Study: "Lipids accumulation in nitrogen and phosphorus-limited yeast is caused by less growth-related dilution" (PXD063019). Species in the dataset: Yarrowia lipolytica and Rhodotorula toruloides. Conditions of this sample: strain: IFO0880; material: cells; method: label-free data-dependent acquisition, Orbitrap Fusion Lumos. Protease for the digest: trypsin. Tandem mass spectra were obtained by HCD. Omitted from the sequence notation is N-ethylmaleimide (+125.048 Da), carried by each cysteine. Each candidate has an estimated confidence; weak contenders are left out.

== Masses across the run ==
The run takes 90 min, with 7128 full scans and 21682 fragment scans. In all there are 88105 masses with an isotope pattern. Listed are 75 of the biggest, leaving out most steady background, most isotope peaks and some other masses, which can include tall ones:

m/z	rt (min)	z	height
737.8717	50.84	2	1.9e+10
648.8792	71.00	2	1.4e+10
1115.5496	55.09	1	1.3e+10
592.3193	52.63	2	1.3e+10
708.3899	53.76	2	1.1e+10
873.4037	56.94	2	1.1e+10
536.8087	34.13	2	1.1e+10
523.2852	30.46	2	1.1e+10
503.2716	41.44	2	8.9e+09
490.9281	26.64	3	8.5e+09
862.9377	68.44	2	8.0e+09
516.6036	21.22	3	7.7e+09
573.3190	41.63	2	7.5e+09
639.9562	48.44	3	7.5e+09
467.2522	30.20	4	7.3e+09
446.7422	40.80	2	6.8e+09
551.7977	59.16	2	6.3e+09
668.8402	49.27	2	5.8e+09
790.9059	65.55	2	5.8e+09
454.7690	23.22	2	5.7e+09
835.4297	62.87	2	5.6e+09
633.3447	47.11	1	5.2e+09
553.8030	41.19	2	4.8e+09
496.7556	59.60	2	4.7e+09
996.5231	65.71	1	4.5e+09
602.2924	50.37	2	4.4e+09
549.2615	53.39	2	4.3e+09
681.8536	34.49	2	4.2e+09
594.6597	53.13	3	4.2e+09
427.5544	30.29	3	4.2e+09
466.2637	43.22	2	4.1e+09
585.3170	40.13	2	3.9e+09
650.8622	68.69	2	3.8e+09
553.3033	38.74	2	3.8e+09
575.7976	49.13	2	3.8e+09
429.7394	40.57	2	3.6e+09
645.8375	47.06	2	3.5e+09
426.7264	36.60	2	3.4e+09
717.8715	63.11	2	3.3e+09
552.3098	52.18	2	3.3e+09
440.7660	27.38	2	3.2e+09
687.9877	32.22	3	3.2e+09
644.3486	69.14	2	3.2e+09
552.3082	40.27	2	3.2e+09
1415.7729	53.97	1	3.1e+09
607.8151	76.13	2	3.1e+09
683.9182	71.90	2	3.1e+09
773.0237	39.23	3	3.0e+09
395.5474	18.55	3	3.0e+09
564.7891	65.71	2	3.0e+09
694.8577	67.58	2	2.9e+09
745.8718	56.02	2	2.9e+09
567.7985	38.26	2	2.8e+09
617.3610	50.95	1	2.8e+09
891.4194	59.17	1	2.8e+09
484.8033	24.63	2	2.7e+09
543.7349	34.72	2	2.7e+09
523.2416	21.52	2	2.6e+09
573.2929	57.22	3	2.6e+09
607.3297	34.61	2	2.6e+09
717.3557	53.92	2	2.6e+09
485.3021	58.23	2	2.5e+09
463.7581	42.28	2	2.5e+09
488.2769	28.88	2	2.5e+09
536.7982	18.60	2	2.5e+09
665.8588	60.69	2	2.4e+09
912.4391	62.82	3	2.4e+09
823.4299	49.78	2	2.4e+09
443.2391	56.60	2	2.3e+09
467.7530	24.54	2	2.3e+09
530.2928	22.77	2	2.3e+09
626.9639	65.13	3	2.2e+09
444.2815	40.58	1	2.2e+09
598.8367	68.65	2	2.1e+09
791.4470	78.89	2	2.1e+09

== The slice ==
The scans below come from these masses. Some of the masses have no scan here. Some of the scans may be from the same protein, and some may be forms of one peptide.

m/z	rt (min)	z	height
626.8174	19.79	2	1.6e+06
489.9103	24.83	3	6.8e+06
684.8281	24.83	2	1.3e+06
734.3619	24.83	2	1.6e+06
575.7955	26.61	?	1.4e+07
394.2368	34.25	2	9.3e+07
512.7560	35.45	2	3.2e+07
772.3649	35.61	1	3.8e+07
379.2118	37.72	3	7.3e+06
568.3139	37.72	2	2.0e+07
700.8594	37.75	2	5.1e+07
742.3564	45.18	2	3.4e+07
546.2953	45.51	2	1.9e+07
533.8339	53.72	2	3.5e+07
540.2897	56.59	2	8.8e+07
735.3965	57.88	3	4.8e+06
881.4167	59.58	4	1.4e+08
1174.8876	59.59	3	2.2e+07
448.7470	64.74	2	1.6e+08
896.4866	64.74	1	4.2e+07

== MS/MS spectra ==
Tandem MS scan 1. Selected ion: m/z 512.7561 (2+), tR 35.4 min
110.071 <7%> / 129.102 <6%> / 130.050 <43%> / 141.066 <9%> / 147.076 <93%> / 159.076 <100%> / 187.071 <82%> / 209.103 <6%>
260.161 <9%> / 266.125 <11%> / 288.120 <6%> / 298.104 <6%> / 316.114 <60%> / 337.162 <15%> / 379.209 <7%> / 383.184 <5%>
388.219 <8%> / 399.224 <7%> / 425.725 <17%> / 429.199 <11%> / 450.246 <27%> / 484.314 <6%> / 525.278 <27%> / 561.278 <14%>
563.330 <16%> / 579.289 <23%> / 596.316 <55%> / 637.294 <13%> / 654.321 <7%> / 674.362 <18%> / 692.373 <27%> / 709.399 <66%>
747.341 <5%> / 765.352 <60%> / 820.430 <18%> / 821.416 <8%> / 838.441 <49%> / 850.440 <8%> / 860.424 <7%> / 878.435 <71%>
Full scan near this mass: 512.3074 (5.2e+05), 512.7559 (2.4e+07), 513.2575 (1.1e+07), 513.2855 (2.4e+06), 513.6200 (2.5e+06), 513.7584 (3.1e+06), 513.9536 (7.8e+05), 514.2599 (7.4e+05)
Ion assignments: 147.076 is y(1), 260.161 is y(2), 388.219 is y(3), 525.278 is y(4), 596.316 is y(5), 709.399 is y(6), 838.441 is y(7), 187.071 is b(2), 316.114 is b(3), 429.199 is b(4), 637.294 is b(6), 765.352 is b(7), 383.184 is b(7) 2+, 878.435 is b(8), 130.050 is y(1)-NH3, 579.289 is y(5)-NH3, 692.373 is y(6)-NH3, 820.430 is y(7)-H2O, 821.416 is y(7)-NH3, 298.104 is b(3)-H2O, 747.341 is b(7)-H2O, 860.424 is b(8)-H2O, 159.076 is a(2), 288.120 is a(3), 850.440 is a(8), 209.103 is int(AH), 266.125 is int(HQ), 337.162 is int(AHQ), 379.209 is int(HQL), 450.246 is int(LAHQ), 110.071 is Imm-H
Suggested sequence: DAELAHQLQ (99%)
Protein: 28 kDa ribonucleo protein (FGENESH: predicted gene_5.186, A0A0K3CE30)

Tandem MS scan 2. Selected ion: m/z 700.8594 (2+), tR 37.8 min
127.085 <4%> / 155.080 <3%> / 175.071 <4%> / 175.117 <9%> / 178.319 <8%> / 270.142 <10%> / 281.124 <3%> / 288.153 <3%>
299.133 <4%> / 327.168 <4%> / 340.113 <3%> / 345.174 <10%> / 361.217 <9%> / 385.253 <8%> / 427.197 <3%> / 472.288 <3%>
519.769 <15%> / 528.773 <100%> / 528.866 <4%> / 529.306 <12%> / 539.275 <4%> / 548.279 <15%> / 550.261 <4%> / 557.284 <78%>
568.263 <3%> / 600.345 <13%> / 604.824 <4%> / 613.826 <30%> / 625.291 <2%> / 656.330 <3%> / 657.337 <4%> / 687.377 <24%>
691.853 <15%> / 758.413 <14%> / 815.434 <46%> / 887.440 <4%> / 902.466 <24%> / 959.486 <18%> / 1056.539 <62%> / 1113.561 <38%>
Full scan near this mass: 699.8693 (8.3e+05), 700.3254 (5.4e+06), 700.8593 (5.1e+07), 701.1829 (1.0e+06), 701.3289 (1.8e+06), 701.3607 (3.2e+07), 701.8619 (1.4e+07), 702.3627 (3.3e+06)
Ion assignments: 175.117 is y(1), 385.253 is y(3), 472.288 is y(4), 529.306 is y(5), 600.345 is y(6), 687.377 is y(7), 758.413 is y(8), 815.434 is y(9), 902.466 is y(10), 959.486 is y(11), 1056.539 is y(12), 528.773 is y(12) 2+, 1113.561 is y(13), 557.284 is y(13) 2+, 613.826 is y(14) 2+, 657.337 is y(15) 2+, 175.071 is b(2), 288.153 is b(3), 345.174 is b(4), 519.769 is y(12)-H2O 2+, 548.279 is y(13)-H2O 2+, 604.824 is y(14)-H2O 2+, 270.142 is b(3)-H2O, 327.168 is b(4)-H2O, 625.291 is b(8)-H2O, 691.853 is precursor-H2O 2+, 127.085 is int(GP-CO), 155.080 is int(GP), 299.133 is int(GPGS)
Suggested sequence: SSLGPGSGASAGSPLR (99%)
Protein: Myosin-binding domain-containing protein (FGENESH: predicted gene_2.281, A0A0K3CDJ2)

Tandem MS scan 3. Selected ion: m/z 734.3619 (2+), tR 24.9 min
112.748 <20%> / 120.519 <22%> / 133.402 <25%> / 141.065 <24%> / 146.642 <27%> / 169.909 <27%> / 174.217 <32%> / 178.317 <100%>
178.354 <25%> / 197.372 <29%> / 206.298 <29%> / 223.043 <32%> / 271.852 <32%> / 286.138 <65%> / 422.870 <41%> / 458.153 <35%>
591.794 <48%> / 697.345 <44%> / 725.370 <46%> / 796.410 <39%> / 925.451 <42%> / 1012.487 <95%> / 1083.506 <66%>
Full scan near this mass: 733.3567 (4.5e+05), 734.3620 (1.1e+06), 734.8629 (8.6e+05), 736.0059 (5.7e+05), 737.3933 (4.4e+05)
Ion assignments: 697.345 is y(6), 796.410 is y(7), 925.451 is y(8), 1012.487 is y(9), 1083.506 is y(10), 591.794 is y(11) 2+, 286.138 is b(3), 725.370 is precursor-H2O 2+
Suggested sequence: VGEVASEVGQAHER (90%)
Protein: Myosin-binding domain-containing protein (FGENESH: predicted gene_2.281, A0A0K3CDJ2)

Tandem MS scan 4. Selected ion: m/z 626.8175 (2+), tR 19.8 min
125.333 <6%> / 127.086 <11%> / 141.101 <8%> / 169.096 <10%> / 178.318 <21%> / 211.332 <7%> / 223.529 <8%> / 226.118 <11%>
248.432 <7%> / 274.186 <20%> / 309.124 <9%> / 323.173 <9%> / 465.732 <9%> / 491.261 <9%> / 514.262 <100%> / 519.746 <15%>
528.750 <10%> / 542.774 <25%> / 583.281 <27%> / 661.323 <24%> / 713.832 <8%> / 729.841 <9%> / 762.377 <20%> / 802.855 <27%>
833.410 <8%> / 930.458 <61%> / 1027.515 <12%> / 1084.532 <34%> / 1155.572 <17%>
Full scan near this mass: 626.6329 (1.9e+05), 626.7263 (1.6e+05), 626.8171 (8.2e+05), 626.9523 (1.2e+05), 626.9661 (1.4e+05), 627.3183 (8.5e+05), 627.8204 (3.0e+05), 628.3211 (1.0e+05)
Ion assignments: 661.323 is y(6), 762.377 is y(7), 833.410 is y(8), 930.458 is y(9), 465.732 is y(9) 2+, 1027.515 is y(10), 514.262 is y(10) 2+, 1084.532 is y(11), 542.774 is y(11) 2+, 1155.572 is y(12), 169.096 is b(2), 226.118 is b(3), 323.173 is b(4), 491.261 is b(6), 141.101 is a(2)
Suggested sequence: PAGPPATPTNSSR (99%)
Protein: Myosin-binding domain-containing protein (FGENESH: predicted gene_2.281, A0A0K3CDJ2)

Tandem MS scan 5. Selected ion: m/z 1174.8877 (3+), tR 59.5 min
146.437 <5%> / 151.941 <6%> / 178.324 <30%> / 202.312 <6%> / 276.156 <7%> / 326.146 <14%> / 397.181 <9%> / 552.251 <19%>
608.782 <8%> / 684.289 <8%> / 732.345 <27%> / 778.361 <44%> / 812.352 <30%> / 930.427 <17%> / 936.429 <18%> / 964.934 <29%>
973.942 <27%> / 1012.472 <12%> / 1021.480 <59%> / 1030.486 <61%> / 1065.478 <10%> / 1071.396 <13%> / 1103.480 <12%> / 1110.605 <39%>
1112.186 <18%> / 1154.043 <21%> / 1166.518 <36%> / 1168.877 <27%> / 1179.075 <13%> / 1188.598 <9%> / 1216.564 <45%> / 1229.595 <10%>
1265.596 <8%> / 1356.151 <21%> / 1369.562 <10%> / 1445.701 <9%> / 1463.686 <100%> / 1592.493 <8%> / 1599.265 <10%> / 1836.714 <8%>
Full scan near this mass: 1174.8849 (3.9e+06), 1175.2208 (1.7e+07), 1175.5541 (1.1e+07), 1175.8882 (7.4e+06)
Ion assignments: 276.156 is y(2), 778.361 is y(6), 936.429 is y(8), 1065.478 is y(9), 1166.518 is y(10), 1265.596 is y(11), 1463.686 is y(13), 732.345 is y(13) 2+, 1154.043 is y(22) 2+, 1356.151 is y(26) 2+, 1599.265 is y(31) 2+, 1112.186 is y(32) 3+, 326.146 is b(3), 397.181 is b(4), 684.289 is b(7), 812.352 is b(8), 1103.480 is b(11), 552.251 is b(11) 2+, 1216.564 is b(12), 608.782 is b(12) 2+, 930.427 is b(19) 2+, 973.942 is b(20) 2+, 1030.486 is b(21) 2+, 1179.075 is b(24) 2+, 1229.595 is b(25) 2+, 964.934 is b(20)-H2O 2+, 1021.480 is b(21)-H2O 2+, 1168.877 is precursor-H2O 3+
Suggested sequence: TSHATGEQPGHIPLGSSSDSLPTVTEGTPEFEEK (90%)
Protein: 28 kDa ribonucleo protein (FGENESH: predicted gene_5.186, A0A0K3CE30)

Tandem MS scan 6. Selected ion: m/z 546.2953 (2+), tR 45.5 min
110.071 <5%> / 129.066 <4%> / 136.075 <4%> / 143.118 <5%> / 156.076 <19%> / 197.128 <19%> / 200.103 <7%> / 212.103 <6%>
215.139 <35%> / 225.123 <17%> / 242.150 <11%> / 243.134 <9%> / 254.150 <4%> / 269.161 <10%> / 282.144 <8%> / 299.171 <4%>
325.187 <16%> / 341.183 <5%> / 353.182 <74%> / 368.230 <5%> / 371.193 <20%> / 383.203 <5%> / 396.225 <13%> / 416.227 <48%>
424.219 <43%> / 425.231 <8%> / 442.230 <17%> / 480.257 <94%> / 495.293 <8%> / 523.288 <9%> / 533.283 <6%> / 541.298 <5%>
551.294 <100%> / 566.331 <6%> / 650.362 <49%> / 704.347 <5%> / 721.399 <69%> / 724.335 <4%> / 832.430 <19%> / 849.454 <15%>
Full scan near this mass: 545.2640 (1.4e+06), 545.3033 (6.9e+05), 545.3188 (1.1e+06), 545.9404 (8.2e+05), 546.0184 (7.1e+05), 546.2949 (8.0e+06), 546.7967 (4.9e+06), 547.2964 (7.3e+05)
Ion assignments: 156.076 is y(1), 269.161 is y(2), 383.203 is y(3), 480.257 is y(4), 551.294 is y(5), 650.362 is y(6), 721.399 is y(7), 849.454 is y(8), 425.231 is y(8) 2+, 243.134 is b(2), 371.193 is b(3), 442.230 is b(4), 541.298 is b(5), 832.430 is y(8)-NH3, 225.123 is b(2)-H2O, 353.182 is b(3)-H2O, 424.219 is b(4)-H2O, 523.288 is b(5)-H2O, 215.139 is a(2), 200.103 is int(QA), 212.103 is int(PN), 242.150 is int(LQ), 299.171 is int(QAV), 325.187 is int(PNL), 396.225 is int(APNL), 110.071 is Imm-H
Suggested sequence: ELQAVAPNLH (99%)
Protein: BY PROTMAP: gi|472587012|gb|EMS24511.1| dihydroorotase [Rhodosporidium toruloides NP11] gi|647394803|emb|CDR36037.1| RHTO0S01e12794g1_1 [Rhodosporidium toruloides] (FGENESH: predicted gene_2.338, A0A0K3C8W9)

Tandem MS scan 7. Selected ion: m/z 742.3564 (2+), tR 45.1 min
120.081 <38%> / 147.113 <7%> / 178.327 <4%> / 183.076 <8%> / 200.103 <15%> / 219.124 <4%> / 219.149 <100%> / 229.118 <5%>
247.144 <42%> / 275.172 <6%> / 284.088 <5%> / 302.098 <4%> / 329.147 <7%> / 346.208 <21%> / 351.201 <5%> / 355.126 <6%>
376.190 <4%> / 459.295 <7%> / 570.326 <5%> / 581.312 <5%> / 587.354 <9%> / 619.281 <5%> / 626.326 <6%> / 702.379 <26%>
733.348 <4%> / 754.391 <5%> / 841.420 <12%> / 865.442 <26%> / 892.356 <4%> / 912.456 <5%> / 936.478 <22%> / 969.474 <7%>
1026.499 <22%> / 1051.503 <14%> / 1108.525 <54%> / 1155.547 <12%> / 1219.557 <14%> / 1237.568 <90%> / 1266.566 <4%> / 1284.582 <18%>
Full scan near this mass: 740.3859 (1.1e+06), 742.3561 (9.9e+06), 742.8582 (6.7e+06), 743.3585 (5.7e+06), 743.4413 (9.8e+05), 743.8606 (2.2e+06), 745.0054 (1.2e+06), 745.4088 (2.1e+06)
Ion assignments: 147.113 is y(1), 275.172 is y(2), 346.208 is y(3), 459.295 is y(4), 587.354 is y(5), 702.379 is y(6), 865.442 is y(7), 936.478 is y(8), 1051.503 is y(9), 1108.525 is y(10), 1237.568 is y(11), 247.144 is b(2), 376.190 is b(3), 570.326 is y(5)-NH3, 1219.557 is y(11)-H2O, 219.149 is a(2), 733.348 is precursor-H2O 2+, 229.118 is int(VE), 284.088 is int(EGD-H2O), 302.098 is int(EGD), 120.081 is Imm-F
Suggested sequence: FVEGDAYDQIAQK (99%)
Protein: BY PROTMAP: gi|342319153|gb|EGU11103.1| VHS domain-containing protein [Rhodotorula glutinis ATCC 204091] (FGENESH: predicted gene_10.309, A0A0K3CQX8)
Further peaks fit a co-eluting peptide: AQEEGGASGAFQFGK (2+), giving 200.103 is b(2), 329.147 is b(3), 351.201 is y(3), 626.326 is y(5), 754.391 is y(7), 841.420 is y(8), 912.456 is y(9), 969.474 is y(10), 1026.499 is y(11), 1155.547 is y(12), 1284.582 is y(13)

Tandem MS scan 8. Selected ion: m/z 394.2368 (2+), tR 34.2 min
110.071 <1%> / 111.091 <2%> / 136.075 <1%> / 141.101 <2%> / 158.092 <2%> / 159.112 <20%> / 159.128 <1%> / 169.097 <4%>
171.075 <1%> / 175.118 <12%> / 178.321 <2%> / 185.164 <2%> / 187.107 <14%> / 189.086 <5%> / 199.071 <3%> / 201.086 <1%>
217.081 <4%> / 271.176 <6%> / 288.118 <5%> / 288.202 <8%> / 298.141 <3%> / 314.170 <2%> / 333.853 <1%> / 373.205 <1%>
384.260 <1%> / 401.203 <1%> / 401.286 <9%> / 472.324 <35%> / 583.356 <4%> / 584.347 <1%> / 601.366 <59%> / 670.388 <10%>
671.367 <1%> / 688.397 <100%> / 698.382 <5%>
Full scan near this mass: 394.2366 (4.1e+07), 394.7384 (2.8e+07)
Ion assignments: 175.118 is y(1), 288.202 is y(2), 401.286 is y(3), 472.324 is y(4), 601.366 is y(5), 688.397 is y(6), 187.107 is b(2), 158.092 is y(1)-NH3, 271.176 is y(2)-NH3, 384.260 is y(3)-NH3, 583.356 is y(5)-H2O, 670.388 is y(6)-H2O, 671.367 is y(6)-NH3, 169.097 is b(2)-H2O, 298.141 is b(3)-H2O, 159.112 is a(2), 189.086 is int(SE-CO), 199.071 is int(SE-H2O), 201.086 is int(EA), 217.081 is int(SE), 288.118 is int(SEA), 314.170 is int(EAI), 401.203 is int(SEAI)
Suggested sequence: VSEAILR (50%) or VSEALLR (50%)
Protein: General negative regulator of transcription subunit 1 (AAT19DRAFT_13623, A0A2T0AC32)

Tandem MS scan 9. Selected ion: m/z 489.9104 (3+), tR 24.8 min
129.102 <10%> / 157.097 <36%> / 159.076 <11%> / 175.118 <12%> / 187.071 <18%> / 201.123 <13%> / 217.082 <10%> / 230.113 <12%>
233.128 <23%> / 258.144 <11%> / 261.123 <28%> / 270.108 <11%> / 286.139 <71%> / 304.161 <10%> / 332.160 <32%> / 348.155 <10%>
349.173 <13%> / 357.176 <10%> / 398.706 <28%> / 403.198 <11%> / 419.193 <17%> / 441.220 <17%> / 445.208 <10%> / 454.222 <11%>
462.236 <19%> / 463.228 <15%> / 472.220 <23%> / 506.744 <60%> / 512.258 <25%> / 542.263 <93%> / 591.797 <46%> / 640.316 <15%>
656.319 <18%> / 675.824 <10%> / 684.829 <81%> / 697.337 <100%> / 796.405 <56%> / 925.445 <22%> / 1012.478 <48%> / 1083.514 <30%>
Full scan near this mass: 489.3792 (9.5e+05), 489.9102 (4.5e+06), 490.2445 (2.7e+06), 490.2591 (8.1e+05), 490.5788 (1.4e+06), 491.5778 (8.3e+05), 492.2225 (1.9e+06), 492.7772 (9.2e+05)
The same neutral mass as scan 3, at another charge and at about the same time. The peaks in common include scan 3's b(3), y(6), y(7), y(8), y(9), y(10) and y(11) 2+.
Ion assignments: 175.118 is y(1), 304.161 is y(2), 441.220 is y(3), 512.258 is y(4), 640.316 is y(5), 697.337 is y(6), 349.173 is y(6) 2+, 796.405 is y(7), 398.706 is y(7) 2+, 925.445 is y(8), 463.228 is y(8) 2+, 1012.478 is y(9), 506.744 is y(9) 2+, 1083.514 is y(10), 542.263 is y(10) 2+, 591.797 is y(11) 2+, 656.319 is y(12) 2+, 684.829 is y(13) 2+, 157.097 is b(2), 286.139 is b(3), 454.222 is y(8)-H2O 2+, 675.824 is y(13)-H2O 2+, 129.102 is a(2), 258.144 is a(3), 159.076 is int(AS), 187.071 is int(GE), 217.082 is int(SE), 357.176 is int(GEVA)
Suggested sequence: VGEVASEVGQAHER (99%)
Protein: Myosin-binding domain-containing protein (FGENESH: predicted gene_2.281, A0A0K3CDJ2)

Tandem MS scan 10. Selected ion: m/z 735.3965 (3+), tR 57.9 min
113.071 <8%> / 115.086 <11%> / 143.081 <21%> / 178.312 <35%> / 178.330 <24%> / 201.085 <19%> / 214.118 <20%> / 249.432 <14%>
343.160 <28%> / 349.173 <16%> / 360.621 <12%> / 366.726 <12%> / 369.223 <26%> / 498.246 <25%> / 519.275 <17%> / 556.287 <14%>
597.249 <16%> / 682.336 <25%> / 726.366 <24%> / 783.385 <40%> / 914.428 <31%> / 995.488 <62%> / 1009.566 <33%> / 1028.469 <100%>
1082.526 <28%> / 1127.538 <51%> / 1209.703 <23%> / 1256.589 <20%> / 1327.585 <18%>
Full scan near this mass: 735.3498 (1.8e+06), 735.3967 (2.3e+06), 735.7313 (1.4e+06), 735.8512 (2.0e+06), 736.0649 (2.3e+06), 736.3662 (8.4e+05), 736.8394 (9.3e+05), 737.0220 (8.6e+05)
Ion assignments: 369.223 is y(3), 995.488 is y(9), 498.246 is y(9) 2+, 1082.526 is y(10), 1009.566 is b(11), 1209.703 is b(13)
Suggested sequence: RPLSLGGVSAALSPSDAQQPPR (60%)
Protein: Myosin-binding domain-containing protein (FGENESH: predicted gene_2.281, A0A0K3CDJ2), if the peptide is right
Further peaks fit a co-eluting peptide: AAAEVNMTYGLDSK (2+), giving 143.081 is b(2), 214.118 is b(3), 343.160 is b(4), 349.173 is y(3), 519.275 is y(5), 682.336 is y(6), 783.385 is y(7), 914.428 is y(8), 1028.469 is y(9), 1127.538 is y(10)

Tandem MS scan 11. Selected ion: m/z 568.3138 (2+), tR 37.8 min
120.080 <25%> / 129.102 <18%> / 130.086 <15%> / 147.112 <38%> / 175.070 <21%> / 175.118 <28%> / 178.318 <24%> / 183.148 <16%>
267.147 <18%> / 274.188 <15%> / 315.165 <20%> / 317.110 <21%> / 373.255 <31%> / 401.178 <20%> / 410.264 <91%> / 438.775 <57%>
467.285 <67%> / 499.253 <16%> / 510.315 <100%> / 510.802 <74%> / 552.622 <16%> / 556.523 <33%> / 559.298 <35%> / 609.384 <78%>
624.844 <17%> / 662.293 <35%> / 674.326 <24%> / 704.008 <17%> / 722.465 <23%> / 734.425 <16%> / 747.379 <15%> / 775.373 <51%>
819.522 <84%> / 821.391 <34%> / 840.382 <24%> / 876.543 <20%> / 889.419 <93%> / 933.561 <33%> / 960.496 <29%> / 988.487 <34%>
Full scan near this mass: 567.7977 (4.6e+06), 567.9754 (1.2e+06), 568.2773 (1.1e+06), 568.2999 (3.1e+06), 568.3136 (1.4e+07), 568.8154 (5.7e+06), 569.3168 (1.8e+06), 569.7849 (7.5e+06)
Ion assignments: 175.118 is y(1), 274.188 is y(2), 373.255 is y(3), 510.315 is y(4), 609.384 is y(5), 722.465 is y(6), 819.522 is y(7), 410.264 is y(7) 2+, 876.543 is y(8), 438.775 is y(8) 2+, 933.561 is y(9), 467.285 is y(9) 2+, 510.802 is y(10) 2+, 317.110 is b(4), 175.070 is a(2)
Suggested sequence: DSGGPIVHVVR (99%)
Protein: shikimate kinase (AAT19DRAFT_13706, A0A2T0ACC0)

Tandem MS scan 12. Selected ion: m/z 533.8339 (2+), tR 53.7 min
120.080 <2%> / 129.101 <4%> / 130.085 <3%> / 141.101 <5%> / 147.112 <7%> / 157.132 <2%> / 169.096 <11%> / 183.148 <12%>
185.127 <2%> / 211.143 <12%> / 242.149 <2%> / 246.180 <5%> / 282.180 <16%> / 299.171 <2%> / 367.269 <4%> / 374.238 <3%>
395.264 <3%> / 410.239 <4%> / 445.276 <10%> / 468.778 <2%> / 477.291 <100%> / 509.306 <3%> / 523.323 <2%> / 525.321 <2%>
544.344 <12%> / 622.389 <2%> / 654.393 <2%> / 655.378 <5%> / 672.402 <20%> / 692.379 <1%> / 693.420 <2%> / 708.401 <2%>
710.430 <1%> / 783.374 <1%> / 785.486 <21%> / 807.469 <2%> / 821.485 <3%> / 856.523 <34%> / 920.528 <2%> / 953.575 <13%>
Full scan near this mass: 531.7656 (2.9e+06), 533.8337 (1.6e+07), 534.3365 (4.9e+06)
Ion assignments: 147.112 is y(1), 246.180 is y(2), 374.238 is y(3), 445.276 is y(4), 544.344 is y(5), 672.402 is y(6), 785.486 is y(7), 856.523 is y(8), 953.575 is y(9), 477.291 is y(9) 2+, 211.143 is b(2), 282.180 is b(3), 395.264 is b(4), 523.323 is b(5), 622.389 is b(6), 693.420 is b(7), 821.485 is b(8), 129.101 is y(1)-H2O, 130.085 is y(1)-NH3, 655.378 is y(6)-NH3, 468.778 is y(9)-NH3 2+, 183.148 is a(2), 367.269 is a(4), 525.321 is precursor-NH3 2+, 141.101 is int(PA-CO), 157.132 is int(AL-CO), 169.096 is int(PA), 185.127 is int(AL), 242.149 is int(LQ), 299.171 is int(QVA), 410.239 is int(PALQ), 509.306 is int(PALQV)
Suggested sequence: LPALQVAQVK (99%)
Protein: BY PROTMAP: gi|472587012|gb|EMS24511.1| dihydroorotase [Rhodosporidium toruloides NP11] gi|647394803|emb|CDR36037.1| RHTO0S01e12794g1_1 [Rhodosporidium toruloides] (FGENESH: predicted gene_2.338, A0A0K3C8W9)

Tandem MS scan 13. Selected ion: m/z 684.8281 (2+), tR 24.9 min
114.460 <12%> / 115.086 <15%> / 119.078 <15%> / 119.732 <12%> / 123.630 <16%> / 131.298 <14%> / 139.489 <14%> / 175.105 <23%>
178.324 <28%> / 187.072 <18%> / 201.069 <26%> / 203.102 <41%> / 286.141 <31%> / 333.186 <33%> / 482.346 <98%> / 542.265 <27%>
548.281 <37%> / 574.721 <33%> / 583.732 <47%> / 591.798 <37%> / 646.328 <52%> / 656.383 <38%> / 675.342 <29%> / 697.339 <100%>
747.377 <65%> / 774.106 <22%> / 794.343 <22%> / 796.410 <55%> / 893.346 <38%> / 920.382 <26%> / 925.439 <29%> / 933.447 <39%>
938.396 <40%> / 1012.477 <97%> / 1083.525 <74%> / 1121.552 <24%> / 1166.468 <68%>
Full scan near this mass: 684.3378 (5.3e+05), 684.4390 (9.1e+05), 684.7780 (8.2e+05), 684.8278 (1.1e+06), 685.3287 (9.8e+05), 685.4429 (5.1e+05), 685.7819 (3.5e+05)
Relative to scan 3, this peptide measures about 99.07 Da lighter. The two peak together, so the shorter may have broken off the longer in the ion source. Shared peaks include scan 3's y(6), y(7), y(8), y(9), y(10) and y(11) 2+. Shifted by that mass: scan 3's b(3) to 187.072 (b(2) here).
Ion assignments: 697.339 is y(6), 796.410 is y(7), 925.439 is y(8), 1012.477 is y(9), 1083.525 is y(10), 542.265 is y(10) 2+, 591.798 is y(11) 2+, 187.072 is b(2), 286.141 is b(3)
Suggested sequence: GEVASEVGQAHER (99%)
Protein: Myosin-binding domain-containing protein (FGENESH: predicted gene_2.281, A0A0K3CDJ2)

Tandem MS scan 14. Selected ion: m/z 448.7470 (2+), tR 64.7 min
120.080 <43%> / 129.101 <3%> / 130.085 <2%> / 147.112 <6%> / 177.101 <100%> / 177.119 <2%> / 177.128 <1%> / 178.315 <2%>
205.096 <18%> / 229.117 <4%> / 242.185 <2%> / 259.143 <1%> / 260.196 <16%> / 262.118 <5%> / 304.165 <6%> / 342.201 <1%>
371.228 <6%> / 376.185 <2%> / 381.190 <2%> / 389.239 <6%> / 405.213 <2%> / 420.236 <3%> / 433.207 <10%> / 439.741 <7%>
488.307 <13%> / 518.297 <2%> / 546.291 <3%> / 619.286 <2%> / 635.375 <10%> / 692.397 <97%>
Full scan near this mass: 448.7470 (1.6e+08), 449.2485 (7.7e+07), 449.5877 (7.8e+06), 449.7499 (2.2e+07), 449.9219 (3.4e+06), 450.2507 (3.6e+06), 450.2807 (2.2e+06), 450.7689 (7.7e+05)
Ion assignments: 147.112 is y(1), 260.196 is y(2), 389.239 is y(3), 488.307 is y(4), 635.375 is y(5), 692.397 is y(6), 420.236 is y(7) 2+, 205.096 is b(2), 262.118 is b(3), 129.101 is y(1)-H2O, 130.085 is y(1)-NH3, 242.185 is y(2)-H2O, 371.228 is y(3)-H2O, 619.286 is b(6)-H2O, 177.101 is a(2), 439.741 is precursor-H2O 2+, 229.117 is int(VE), 304.165 is int(GFV), 342.201 is int(VEL), 376.185 is int(FVE), 433.207 is int(GFVE), 120.080 is Imm-F
Suggested sequence: GFGFVELK (99%)
Protein: 28 kDa ribonucleo protein (FGENESH: predicted gene_5.186, A0A0K3CE30)

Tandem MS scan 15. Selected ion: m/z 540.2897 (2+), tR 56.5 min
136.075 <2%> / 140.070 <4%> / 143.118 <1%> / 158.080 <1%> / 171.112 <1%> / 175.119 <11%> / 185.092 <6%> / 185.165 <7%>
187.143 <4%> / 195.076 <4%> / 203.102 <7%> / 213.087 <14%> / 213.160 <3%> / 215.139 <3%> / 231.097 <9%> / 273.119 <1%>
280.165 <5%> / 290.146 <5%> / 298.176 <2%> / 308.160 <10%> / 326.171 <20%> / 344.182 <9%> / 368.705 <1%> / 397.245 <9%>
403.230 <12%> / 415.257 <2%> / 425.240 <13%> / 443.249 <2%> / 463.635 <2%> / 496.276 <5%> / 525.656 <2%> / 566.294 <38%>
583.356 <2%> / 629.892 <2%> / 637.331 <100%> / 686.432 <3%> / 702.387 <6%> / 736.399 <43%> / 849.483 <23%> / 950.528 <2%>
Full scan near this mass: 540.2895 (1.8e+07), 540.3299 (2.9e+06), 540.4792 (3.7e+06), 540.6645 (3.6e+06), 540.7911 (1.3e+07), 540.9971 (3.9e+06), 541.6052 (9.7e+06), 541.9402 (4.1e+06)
Ion assignments: 175.119 is y(1), 290.146 is y(2), 403.230 is y(3), 566.294 is y(4), 637.331 is y(5), 736.399 is y(6), 368.705 is y(6) 2+, 849.483 is y(7), 950.528 is y(8), 231.097 is b(2), 344.182 is b(3), 443.249 is b(4), 273.119 is y(2)-NH3, 213.087 is b(2)-H2O, 326.171 is b(3)-H2O, 496.276 is b(5)-H2O, 203.102 is a(2), 415.257 is a(4), 143.118 is int(VA-CO), 171.112 is int(VA), 185.165 is int(LV-CO), 187.143 is int(TL-CO), 213.160 is int(LV), 215.139 is int(TL), 136.075 is Imm-Y
Suggested sequence: ETLVAYIDR (99%)
Protein: BY PROTMAP: gi|342319153|gb|EGU11103.1| VHS domain-containing protein [Rhodotorula glutinis ATCC 204091] (FGENESH: predicted gene_10.309, A0A0K3CQX8)

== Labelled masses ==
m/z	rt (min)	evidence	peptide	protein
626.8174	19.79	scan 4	PAGPPATPTNSSR	Myosin-binding domain-containing protein (A0A0K3CDJ2)
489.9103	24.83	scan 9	VGEVASEVGQAHER	Myosin-binding domain-containing protein (A0A0K3CDJ2)
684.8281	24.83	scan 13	GEVASEVGQAHER	Myosin-binding domain-containing protein (A0A0K3CDJ2)
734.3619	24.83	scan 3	VGEVASEVGQAHER	Myosin-binding domain-containing protein (A0A0K3CDJ2)
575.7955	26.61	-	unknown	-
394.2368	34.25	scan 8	VSEAILR (I or L uncertain)	General negative regulator of transcription subunit 1 (A0A2T0AC32)
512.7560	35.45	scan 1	DAELAHQLQ	28 kDa ribonucleo protein (A0A0K3CE30)
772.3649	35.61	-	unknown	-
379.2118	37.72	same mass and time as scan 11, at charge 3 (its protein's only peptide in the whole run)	DSGGPIVHVVR	shikimate kinase (A0A2T0ACC0) (rests on one peptide)
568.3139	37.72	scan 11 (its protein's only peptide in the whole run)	DSGGPIVHVVR	shikimate kinase (A0A2T0ACC0) (rests on one peptide)
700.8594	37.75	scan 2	SSLGPGSGASAGSPLR	Myosin-binding domain-containing protein (A0A0K3CDJ2)
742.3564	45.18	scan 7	FVEGDAYDQIAQK	BY PROTMAP: gi|342319153|gb|EGU11103.1| VHS domain-containing protein [Rhodotorula glutinis ATCC 204091] (A0A0K3CQX8)
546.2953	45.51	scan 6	ELQAVAPNLH	BY PROTMAP: gi|472587012|gb|EMS24511.1| dihydroorotase [Rhodosporidium toruloides NP11] gi|647394803|emb|CDR36037.1| RHTO0S01e12794g1_1 [Rhodosporidium toruloides] (A0A0K3C8W9)
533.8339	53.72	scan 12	LPALQVAQVK	BY PROTMAP: gi|472587012|gb|EMS24511.1| dihydroorotase [Rhodosporidium toruloides NP11] gi|647394803|emb|CDR36037.1| RHTO0S01e12794g1_1 [Rhodosporidium toruloides] (A0A0K3C8W9)
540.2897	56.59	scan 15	ETLVAYIDR	BY PROTMAP: gi|342319153|gb|EGU11103.1| VHS domain-containing protein [Rhodotorula glutinis ATCC 204091] (A0A0K3CQX8)
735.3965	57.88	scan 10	RPLSLGGVSAALSPSDAQQPPR (uncertain)	Myosin-binding domain-containing protein (A0A0K3CDJ2), if the peptide is right
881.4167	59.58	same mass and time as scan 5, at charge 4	TSHATGEQPGHIPLGSSSDSLPTVTEGTPEFEEK	28 kDa ribonucleo protein (A0A0K3CE30)
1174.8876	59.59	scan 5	TSHATGEQPGHIPLGSSSDSLPTVTEGTPEFEEK	28 kDa ribonucleo protein (A0A0K3CE30)
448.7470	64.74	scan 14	GFGFVELK	28 kDa ribonucleo protein (A0A0K3CE30)
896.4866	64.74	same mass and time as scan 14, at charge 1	GFGFVELK	28 kDa ribonucleo protein (A0A0K3CE30)

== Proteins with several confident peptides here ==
- Scans 1, 5 and 14: 3 peptides of 28 kDa ribonucleo protein (FGENESH: predicted gene_5.186, A0A0K3CE30). These scans cover residues 36-69 and 117-133 of its 316 residues.
- Scans 2, 3, 4, 9 and 13: 4 peptides of Myosin-binding domain-containing protein (FGENESH: predicted gene_2.281, A0A0K3CDJ2). These scans cover residues 399-414, 510-523 and 597-609 of its 1024 residues. Scan 10 may belong here too.
- Scans 6 and 12: 2 peptides of BY PROTMAP: gi|472587012|gb|EMS24511.1| dihydroorotase [Rhodosporidium toruloides NP11] gi|647394803|emb|CDR36037.1| RHTO0S01e12794g1_1 [Rhodosporidium toruloides] (FGENESH: predicted gene_2.338, A0A0K3C8W9). These scans cover residues 97-106 and 294-303 of its 410 residues.
- Scans 7 and 15: 2 peptides of BY PROTMAP: gi|342319153|gb|EGU11103.1| VHS domain-containing protein [Rhodotorula glutinis ATCC 204091] (FGENESH: predicted gene_10.309, A0A0K3CQX8). These scans cover residues 29-37 and 272-284 of its 539 residues.